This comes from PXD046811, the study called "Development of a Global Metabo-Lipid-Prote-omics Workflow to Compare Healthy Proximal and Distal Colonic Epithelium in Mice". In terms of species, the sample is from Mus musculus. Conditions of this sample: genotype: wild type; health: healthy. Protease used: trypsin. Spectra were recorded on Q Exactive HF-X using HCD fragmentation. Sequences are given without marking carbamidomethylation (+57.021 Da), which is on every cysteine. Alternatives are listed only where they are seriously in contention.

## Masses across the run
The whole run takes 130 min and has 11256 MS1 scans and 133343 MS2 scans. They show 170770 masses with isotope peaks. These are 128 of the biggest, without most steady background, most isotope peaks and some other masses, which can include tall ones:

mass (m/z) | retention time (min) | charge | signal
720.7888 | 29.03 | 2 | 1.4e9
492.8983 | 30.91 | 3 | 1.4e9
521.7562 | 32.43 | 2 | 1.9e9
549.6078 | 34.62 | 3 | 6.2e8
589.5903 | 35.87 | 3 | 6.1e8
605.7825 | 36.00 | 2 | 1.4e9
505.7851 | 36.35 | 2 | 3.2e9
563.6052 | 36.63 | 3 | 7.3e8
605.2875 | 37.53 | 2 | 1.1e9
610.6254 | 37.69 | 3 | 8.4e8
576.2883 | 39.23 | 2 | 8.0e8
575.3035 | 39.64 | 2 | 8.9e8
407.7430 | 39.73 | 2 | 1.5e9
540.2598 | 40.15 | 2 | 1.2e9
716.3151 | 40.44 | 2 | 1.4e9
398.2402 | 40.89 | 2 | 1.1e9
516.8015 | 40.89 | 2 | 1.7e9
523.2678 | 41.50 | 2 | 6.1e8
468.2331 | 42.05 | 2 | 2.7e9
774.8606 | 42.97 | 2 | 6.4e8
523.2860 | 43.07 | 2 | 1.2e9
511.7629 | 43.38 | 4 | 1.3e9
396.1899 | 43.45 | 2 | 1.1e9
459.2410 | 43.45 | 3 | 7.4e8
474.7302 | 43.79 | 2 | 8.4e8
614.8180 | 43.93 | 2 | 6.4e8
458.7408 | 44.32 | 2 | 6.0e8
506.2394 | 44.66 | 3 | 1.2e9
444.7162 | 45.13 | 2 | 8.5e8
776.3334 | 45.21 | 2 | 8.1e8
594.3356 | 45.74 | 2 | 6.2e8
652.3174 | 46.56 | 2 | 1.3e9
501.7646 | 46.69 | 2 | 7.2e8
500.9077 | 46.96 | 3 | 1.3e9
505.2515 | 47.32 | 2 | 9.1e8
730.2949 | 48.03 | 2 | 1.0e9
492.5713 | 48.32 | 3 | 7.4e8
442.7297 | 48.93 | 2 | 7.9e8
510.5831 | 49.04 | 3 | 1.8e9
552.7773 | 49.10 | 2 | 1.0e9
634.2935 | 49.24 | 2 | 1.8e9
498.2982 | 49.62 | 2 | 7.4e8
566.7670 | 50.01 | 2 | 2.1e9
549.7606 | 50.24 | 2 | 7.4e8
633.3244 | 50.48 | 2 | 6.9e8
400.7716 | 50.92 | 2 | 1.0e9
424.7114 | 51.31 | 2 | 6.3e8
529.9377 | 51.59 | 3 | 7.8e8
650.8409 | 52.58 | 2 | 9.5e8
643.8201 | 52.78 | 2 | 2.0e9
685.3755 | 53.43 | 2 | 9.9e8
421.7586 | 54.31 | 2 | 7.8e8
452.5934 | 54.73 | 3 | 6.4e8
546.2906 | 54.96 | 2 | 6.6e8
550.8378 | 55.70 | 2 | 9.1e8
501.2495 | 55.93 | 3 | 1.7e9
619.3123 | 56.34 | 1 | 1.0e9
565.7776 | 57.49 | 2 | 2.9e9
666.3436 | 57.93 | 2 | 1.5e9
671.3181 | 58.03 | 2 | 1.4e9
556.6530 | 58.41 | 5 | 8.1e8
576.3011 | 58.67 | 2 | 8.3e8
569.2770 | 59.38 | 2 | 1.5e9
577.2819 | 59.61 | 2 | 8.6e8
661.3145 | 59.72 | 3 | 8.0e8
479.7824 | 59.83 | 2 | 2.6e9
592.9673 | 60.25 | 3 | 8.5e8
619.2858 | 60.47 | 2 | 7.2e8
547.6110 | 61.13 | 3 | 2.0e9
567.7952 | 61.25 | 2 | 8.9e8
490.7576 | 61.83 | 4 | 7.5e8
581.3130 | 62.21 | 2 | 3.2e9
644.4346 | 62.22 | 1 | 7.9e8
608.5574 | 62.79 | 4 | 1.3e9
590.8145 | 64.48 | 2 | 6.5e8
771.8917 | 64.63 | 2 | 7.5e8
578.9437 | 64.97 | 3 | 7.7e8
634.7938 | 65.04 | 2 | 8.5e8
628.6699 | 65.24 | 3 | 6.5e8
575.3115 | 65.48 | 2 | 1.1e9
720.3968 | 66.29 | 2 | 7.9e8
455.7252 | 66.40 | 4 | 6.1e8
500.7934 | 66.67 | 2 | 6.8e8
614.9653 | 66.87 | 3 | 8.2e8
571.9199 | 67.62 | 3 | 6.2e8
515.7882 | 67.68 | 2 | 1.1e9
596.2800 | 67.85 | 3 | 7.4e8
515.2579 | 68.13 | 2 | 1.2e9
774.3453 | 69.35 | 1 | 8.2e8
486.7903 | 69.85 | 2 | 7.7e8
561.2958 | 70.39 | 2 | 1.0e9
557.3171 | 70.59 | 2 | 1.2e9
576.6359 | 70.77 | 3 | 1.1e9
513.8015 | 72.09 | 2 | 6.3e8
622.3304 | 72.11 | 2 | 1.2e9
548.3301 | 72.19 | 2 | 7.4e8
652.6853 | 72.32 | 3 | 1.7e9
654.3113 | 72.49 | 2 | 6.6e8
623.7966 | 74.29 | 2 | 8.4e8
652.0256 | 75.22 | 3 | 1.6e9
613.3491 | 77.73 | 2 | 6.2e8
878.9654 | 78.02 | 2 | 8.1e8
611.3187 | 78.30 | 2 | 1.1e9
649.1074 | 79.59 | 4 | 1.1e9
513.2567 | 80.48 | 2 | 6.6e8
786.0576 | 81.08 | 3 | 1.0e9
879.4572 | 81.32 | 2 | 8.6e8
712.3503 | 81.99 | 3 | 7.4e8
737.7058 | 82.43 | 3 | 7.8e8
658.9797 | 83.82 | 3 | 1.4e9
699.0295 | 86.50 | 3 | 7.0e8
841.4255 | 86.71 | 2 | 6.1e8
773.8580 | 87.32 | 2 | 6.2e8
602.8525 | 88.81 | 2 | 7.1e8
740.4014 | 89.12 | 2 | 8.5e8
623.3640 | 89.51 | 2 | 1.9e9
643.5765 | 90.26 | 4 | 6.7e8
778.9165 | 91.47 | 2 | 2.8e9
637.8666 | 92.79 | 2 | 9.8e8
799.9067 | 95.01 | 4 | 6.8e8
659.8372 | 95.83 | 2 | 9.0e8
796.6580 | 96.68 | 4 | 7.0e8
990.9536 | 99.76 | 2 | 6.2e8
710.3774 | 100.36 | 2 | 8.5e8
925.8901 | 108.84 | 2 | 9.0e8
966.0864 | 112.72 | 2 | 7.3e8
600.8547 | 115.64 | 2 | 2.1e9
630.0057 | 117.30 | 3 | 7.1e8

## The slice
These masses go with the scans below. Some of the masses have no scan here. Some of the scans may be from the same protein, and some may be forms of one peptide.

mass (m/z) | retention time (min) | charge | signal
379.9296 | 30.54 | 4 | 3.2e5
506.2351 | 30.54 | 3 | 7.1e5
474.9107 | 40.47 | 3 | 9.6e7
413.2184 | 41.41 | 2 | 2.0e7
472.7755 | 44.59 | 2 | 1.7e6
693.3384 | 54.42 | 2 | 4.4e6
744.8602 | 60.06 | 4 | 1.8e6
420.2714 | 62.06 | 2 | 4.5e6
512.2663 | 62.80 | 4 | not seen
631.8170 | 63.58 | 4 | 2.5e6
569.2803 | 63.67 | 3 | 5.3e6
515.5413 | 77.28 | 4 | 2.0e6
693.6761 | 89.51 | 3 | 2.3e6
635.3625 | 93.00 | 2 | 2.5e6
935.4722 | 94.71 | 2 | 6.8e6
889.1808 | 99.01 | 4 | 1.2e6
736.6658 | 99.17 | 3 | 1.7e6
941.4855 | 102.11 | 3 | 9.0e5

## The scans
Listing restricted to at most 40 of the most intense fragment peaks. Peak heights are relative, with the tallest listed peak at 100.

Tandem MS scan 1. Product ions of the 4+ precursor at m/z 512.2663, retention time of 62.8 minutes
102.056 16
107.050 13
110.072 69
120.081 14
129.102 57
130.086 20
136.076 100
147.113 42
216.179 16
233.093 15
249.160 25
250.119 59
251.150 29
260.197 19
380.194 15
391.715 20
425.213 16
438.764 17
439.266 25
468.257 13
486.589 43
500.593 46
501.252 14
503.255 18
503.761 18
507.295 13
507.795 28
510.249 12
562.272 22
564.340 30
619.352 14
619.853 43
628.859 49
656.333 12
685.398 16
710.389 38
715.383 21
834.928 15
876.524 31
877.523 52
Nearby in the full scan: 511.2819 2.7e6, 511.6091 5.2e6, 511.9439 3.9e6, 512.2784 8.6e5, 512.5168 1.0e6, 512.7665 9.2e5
Match: LYTDLEEKHEASELQIK, probability 0.60
Explained peaks: y1 (147.113) | y2 (260.197) | y14²⁺ (834.928) | y1-H2O (129.102) | y1-NH3 (130.086) | a2 (249.160) | immonium E (102.056) | immonium H (110.072) | immonium Y (136.076)

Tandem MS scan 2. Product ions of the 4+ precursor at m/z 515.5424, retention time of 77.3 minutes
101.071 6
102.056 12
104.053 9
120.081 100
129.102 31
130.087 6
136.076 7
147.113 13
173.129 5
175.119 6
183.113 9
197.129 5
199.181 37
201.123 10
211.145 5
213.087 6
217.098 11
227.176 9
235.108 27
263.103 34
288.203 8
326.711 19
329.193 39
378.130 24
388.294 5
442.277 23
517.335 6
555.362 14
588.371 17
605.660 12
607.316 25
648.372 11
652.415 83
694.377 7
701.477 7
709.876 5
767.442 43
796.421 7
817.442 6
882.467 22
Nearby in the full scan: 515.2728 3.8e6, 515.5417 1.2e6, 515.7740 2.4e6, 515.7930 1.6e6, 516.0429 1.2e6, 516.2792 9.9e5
Match: LIQLNQEKDFEIAELKK, probability 0.90
Explained peaks: y1 (147.113) | y3 (388.294) | y4 (517.335) | y5 (588.371) | y13²⁺ (796.421) | b2 (227.176) | y1-H2O (129.102) | y1-NH3 (130.087) | a2 (199.181) | immonium Q (101.071) | immonium E (102.056) | immonium F (120.081)

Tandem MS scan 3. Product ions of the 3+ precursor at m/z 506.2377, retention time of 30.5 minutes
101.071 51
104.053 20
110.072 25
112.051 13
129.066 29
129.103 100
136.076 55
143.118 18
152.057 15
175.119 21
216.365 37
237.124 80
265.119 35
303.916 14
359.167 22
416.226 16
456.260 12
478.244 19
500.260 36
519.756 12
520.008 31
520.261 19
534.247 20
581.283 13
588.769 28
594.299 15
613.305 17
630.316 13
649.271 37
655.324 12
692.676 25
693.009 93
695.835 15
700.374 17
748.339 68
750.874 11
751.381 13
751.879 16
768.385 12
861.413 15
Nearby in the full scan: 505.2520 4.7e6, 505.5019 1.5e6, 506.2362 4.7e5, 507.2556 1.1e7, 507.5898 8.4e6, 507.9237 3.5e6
Match: YQHEQMSISHTR, probability 0.90
Explained peaks: y1 (175.119) | y4 (500.260) | y6 (700.374) | immonium Q (101.071) | immonium M (104.053) | immonium H (110.072) | immonium Y (136.076)

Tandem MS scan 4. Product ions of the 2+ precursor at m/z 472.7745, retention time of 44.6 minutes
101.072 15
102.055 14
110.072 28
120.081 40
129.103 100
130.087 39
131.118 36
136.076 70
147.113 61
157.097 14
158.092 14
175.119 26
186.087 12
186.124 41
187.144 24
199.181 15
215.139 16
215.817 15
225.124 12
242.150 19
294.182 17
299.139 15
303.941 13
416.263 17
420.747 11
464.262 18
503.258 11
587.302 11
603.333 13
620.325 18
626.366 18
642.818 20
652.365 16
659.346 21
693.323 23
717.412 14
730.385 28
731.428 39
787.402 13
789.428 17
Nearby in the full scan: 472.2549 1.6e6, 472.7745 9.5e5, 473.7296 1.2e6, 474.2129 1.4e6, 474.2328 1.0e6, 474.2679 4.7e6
Match: NVKDDLLK, probability 0.90
Explained peaks: y1 (147.113) | y5 (603.333) | y6 (731.428) | y1-H2O (129.103) | y1-NH3 (130.087) | a2 (186.124) | precursor-NH3²⁺ (464.262)

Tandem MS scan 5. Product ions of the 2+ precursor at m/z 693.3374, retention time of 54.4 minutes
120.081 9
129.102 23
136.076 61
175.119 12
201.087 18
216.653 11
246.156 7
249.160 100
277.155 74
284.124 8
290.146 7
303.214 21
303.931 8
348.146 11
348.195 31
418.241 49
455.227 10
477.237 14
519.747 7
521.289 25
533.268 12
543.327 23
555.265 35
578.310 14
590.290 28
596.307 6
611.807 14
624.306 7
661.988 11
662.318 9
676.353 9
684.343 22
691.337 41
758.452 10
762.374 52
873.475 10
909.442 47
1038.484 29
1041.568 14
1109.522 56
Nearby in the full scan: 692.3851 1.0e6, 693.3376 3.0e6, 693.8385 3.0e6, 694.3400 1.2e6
Match: AEGSPPEKEASGAR, probability 0.50
Explained peaks: y1 (175.119) | y2 (246.156) | y6 (590.290) | b2 (201.087) | precursor-H2O²⁺ (684.343)

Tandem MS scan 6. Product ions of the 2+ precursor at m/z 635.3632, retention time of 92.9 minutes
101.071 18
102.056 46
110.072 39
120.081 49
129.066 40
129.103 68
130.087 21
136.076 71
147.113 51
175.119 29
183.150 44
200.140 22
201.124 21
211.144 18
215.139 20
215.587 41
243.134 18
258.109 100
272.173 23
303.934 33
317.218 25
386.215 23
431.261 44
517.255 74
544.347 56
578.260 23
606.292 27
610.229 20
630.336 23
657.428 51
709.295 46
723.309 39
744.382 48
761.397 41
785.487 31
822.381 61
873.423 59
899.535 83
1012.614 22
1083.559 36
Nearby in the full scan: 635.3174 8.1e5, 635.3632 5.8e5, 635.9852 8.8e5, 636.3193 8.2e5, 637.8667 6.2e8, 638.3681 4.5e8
Match: AGELNQLLNAVK, probability 0.99
Explained peaks: y1 (147.113) | y3 (317.218) | y4 (431.261) | y5 (544.347) | y6 (657.428) | y7 (785.487) | y8 (899.535) | y9 (1012.614) | b2 (129.066) | b3 (258.109) | y1-H2O (129.103) | y1-NH3 (130.087) | a2 (101.071) | immonium E (102.056)

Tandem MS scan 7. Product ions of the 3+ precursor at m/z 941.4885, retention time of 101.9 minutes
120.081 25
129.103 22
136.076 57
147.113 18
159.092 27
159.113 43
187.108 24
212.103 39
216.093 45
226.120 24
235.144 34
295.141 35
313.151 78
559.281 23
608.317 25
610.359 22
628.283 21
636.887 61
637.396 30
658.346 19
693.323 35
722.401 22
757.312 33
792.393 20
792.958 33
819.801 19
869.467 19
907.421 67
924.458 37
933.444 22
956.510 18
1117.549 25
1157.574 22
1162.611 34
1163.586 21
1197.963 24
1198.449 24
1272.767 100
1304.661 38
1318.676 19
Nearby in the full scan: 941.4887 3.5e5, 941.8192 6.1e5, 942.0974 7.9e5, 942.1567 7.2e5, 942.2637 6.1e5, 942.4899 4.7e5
Match: SVPNTPLRPNQQSVFNSSFSELFVK, probability 0.90
Explained peaks: y1 (147.113) | y6 (722.401) | y7 (869.467) | y8 (956.510) | y10 (1157.574) | y11 (1304.661) | y20²⁺ (1162.611) | y23²⁺ (1318.676) | b2 (187.108) | y1-H2O (129.103) | b12-NH3²⁺ (658.346) | a2 (159.113) | int(PNT-H2O) (295.141) | int(PNT) (313.151) | immonium F (120.081)

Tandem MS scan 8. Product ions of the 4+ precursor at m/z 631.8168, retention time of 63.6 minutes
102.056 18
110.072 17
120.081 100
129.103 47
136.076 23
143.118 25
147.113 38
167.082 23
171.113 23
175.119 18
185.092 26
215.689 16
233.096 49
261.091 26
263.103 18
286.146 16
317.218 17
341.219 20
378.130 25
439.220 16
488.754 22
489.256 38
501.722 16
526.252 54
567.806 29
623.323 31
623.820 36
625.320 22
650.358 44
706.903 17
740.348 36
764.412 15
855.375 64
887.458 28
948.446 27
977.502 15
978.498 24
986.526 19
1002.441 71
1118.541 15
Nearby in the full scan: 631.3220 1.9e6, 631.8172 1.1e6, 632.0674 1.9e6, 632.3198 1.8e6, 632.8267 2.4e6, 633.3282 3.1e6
Match: SDQLHSSNENLANKVNENELLR, probability 0.60
Explained peaks: y1 (175.119) | y7 (887.458) | y8 (986.526) | y11²⁺ (650.358) | y12²⁺ (706.903) | immonium E (102.056) | immonium H (110.072)
Likely interfering peptide: EMFDDVSYEK, 2+, precursor 631.77. Ions: y1 (147.113) | b2 (261.091) | y3 (439.220) | y4 (526.252) | y5 (625.320) | y6 (740.348) | y7 (855.375) | y8 (1002.441)

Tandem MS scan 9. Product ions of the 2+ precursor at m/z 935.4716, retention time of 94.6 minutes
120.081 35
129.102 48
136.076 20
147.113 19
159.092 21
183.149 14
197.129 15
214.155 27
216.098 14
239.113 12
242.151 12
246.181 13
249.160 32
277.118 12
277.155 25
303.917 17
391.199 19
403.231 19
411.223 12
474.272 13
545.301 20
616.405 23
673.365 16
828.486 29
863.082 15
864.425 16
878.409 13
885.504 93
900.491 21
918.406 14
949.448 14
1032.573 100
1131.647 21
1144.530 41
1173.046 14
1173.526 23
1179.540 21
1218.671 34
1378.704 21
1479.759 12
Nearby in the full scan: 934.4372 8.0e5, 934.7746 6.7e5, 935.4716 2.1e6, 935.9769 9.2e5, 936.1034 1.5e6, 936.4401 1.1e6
Match: LYNTCSVFGPDGSLLVK, probability 0.99
Explained peaks: y1 (147.113) | y2 (246.181) | y6 (616.405) | y8 (828.486) | y9 (885.504) | y10 (1032.573) | y11 (1131.647) | y12 (1218.671) | y13 (1378.704) | y14 (1479.759) | b2 (277.155) | b3 (391.199) | y1-H2O (129.102) | a2 (249.160) | int(NT) (216.098) | immonium F (120.081) | immonium Y (136.076)

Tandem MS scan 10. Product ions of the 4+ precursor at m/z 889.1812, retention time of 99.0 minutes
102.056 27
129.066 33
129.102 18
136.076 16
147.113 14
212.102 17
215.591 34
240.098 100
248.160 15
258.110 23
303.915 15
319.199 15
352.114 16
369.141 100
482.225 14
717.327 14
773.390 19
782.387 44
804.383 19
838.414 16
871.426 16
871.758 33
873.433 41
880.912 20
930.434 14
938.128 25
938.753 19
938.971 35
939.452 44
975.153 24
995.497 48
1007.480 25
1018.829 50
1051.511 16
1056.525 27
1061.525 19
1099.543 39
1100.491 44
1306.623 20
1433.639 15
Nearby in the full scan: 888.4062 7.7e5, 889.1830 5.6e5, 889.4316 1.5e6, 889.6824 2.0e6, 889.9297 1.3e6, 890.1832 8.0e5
Match: EQELNQSIHENEILMAELEELDKQNQEATK, probability 0.90
Explained peaks: y1 (147.113) | y2 (248.160) | y3 (319.199) | y9 (1061.525) | y13²⁺ (773.390) | y15²⁺ (873.433) | y17²⁺ (995.497) | y22²⁺ (1306.623) | y22³⁺ (871.426) | y24³⁺ (938.128) | y26³⁺ (1018.829) | y27³⁺ (1056.525) | y28³⁺ (1099.543) | b2 (258.110) | y1-H2O (129.102) | y16-NH3²⁺ (930.434) | b2-H2O (240.098) | b3-H2O (369.141) | b4-H2O (482.225) | b12-H2O (1433.639) | b12-H2O²⁺ (717.327) | a1 (102.056) | y22³⁺ M+1 (871.758)

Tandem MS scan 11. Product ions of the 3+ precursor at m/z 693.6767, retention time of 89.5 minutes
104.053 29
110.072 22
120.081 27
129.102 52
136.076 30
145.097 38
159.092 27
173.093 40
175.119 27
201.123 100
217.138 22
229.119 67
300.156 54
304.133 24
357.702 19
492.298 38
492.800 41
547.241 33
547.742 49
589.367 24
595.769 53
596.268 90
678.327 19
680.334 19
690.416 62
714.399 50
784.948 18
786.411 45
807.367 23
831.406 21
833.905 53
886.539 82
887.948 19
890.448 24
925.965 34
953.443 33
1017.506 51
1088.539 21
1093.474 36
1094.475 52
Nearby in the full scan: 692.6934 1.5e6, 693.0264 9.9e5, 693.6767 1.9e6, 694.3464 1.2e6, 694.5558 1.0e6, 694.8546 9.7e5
Match: TAMLEWEKAPLETELCR picked at isotope +2, probability 0.90
Explained peaks: y1 (175.119) | y5 (678.327) | y6 (807.367) | y8 (1017.506) | y9 (1088.539) | b2 (173.093) | b3 (304.133) | a2 (145.097) | immonium M (104.053) | immonium W (159.092)

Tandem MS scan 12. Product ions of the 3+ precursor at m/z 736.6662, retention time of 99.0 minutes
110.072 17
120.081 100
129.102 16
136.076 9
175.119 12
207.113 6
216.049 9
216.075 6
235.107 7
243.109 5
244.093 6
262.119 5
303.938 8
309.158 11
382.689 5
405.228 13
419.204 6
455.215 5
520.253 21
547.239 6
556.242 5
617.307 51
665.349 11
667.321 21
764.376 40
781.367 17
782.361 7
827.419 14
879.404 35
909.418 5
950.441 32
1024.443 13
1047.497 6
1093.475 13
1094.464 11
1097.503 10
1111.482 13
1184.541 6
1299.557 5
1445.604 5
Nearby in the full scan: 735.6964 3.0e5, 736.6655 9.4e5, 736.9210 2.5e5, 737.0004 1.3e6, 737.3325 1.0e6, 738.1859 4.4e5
Match: RDFTFNQDSFADFPDMVR, probability 0.99
Explained peaks: y1 (175.119) | y3 (405.228) | y5 (617.307) | y5²⁺ (309.158) | y6 (764.376) | y6²⁺ (382.689) | y7 (879.404) | y8 (950.441) | y9 (1097.503) | y10 (1184.541) | y11 (1299.557) | b3 (419.204) | b4 (520.253) | b5 (667.321) | b6 (781.367) | b7 (909.418) | b7²⁺ (455.215) | b8 (1024.443) | b9 (1111.482) | b9²⁺ (556.242) | b9-H2O (1093.475) | b9-NH3 (1094.464) | b9-H2O²⁺ (547.239) | int(SF-CO) (207.113) | int(SF) (235.107) | int(NQ) (243.109) | int(QD) (244.093) | int(FN) (262.119) | immonium F (120.081)

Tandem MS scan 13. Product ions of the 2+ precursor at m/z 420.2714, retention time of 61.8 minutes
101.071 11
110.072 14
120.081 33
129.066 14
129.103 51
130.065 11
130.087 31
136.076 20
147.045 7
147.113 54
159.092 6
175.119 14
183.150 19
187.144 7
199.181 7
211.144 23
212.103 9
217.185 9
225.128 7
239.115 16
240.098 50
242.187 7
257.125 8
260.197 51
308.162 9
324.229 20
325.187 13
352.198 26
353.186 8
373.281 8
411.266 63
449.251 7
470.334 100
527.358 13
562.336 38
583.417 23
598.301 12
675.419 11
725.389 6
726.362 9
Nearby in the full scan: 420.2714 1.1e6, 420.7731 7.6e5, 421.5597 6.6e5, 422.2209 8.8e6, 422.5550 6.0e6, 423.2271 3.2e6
Match: QQIPILK, probability 0.99
Explained peaks: y1 (147.113) | y2 (260.197) | y3 (373.281) | y4 (470.334) | y5 (583.417) | b2 (257.125) | y1-H2O (129.103) | y1-NH3 (130.087) | y2-H2O (242.187) | b2-H2O (239.115) | b2-NH3 (240.098) | b3-H2O (352.198) | b3-NH3 (353.186) | b4-H2O (449.251) | b5-H2O (562.336) | b6-H2O (675.419) | a1 (101.071) | precursor-H2O²⁺ (411.266) | int(IP-CO) (183.150) | int(IP) (211.144) | int(IPI) (324.229)

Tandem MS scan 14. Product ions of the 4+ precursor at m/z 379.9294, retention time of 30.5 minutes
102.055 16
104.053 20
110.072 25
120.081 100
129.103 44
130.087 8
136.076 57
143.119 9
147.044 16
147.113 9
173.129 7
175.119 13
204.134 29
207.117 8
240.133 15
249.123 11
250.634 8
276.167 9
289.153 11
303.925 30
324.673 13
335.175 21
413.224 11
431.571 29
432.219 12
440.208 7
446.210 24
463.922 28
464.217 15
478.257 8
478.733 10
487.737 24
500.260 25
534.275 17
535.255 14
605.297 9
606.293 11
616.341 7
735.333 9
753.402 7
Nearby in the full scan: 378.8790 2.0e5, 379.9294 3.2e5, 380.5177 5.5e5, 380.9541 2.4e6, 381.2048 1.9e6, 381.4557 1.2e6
Match: YQHEQMSISHTR, probability 0.90
Explained peaks: y1 (175.119) | y2 (276.167) | y3 (413.224) | y3²⁺ (207.117) | y4 (500.260) | y4²⁺ (250.634) | immonium E (102.055) | immonium M (104.053) | immonium H (110.072) | immonium Y (136.076)
Likely interfering peptide: FEKEAAEMGK, 3+, precursor 380.52. Ions: y1 (147.113) | y2 (204.134) | y3 (335.175) | y4 (464.217) | y5 (535.255) | b5 (605.297) | y6 (606.293) | y7 (735.333)

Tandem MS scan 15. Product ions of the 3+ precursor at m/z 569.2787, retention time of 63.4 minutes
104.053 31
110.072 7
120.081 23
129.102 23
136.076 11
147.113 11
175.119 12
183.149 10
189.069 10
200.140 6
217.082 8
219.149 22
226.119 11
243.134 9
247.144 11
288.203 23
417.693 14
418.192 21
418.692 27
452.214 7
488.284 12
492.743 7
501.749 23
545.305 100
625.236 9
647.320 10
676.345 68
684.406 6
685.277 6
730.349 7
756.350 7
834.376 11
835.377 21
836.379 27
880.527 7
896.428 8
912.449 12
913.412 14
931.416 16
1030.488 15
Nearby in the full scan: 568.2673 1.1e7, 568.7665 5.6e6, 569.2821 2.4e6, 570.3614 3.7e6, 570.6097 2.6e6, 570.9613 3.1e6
Match: unknown

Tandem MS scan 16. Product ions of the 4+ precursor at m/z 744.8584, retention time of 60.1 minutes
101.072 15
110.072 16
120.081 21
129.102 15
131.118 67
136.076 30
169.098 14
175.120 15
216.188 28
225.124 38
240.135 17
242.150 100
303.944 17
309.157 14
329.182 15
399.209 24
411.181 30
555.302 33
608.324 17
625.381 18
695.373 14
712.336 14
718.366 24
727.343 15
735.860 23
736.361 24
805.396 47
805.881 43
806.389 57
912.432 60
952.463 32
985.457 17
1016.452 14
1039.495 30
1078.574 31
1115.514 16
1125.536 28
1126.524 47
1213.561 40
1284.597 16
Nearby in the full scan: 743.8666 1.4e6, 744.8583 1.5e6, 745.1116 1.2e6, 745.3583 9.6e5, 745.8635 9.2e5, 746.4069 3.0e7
Match: LQSAAQSAHLGSGSAPAASASSSFSYGVSHR, probability 0.90
Explained peaks: y1 (175.120) | y3 (399.209) | y5 (555.302) | y6 (718.366) | y7 (805.396) | y8 (952.463) | y9 (1039.495) | y10 (1126.524) | y11 (1213.561) | y12 (1284.597) | y16²⁺ (805.881) | y21²⁺ (985.457) | y29³⁺ (912.432) | b2 (242.150) | b3 (329.182) | b2-NH3 (225.124) | int(AP) (169.098) | int(APA) (240.135) | immonium Q (101.072) | immonium H (110.072) | immonium F (120.081) | immonium Y (136.076) | y16²⁺ M+1 (806.389)

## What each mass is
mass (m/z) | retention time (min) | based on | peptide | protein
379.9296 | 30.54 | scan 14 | YQHEQMSISHTR | Trip11
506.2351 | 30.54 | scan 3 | YQHEQMSISHTR | Trip11
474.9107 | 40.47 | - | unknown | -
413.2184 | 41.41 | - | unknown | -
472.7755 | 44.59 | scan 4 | NVKDDLLK | Trip11
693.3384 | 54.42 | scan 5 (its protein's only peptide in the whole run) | AEGSPPEKEASGAR (uncertain) | Atxn7l2, if the peptide is right (rests on one peptide)
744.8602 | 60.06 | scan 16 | LQSAAQSAHLGSGSAPAASASSSFSYGVSHR | Trip11
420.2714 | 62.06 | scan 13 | QQIPILK | Nit2
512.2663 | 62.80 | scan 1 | LYTDLEEKHEASELQIK (uncertain) | Trip11, if the peptide is right
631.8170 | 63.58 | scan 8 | SDQLHSSNENLANKVNENELLR (uncertain) | Trip11, if the peptide is right
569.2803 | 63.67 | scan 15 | unknown | -
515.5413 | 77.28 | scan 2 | LIQLNQEKDFEIAELKK | Trip11
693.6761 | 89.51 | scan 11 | TAMLEWEKAPLETELCR picked at isotope +2 | Trip11
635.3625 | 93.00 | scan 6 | AGELNQLLNAVK | Trip11
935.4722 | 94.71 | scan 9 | LYNTCSVFGPDGSLLVK | Nit2
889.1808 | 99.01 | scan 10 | EQELNQSIHENEILMAELEELDKQNQEATK | Trip11
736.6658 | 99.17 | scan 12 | RDFTFNQDSFADFPDMVR | Gaa
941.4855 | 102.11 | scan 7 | SVPNTPLRPNQQSVFNSSFSELFVK | Trip11

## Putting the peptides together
- Scans 2, 3, 4, 6, 7, 10, 11, 14 and 16: 8 peptides of Thyroid hormone receptor interactor 11 (Trip11, E9Q512). These scans cover residues 124-154, 480-509, 638-645, 708-724, 761-777, 942-953, 1519-1530 and 1839-1863 of its 1976 residues. Scans 1 and 8 may belong here too.
- Scans 9 and 13: 2 peptides of Omega-amidase NIT2 (Nit2, Q9JHW2). These scans cover residues 93-109 and 256-262 of its 276 residues.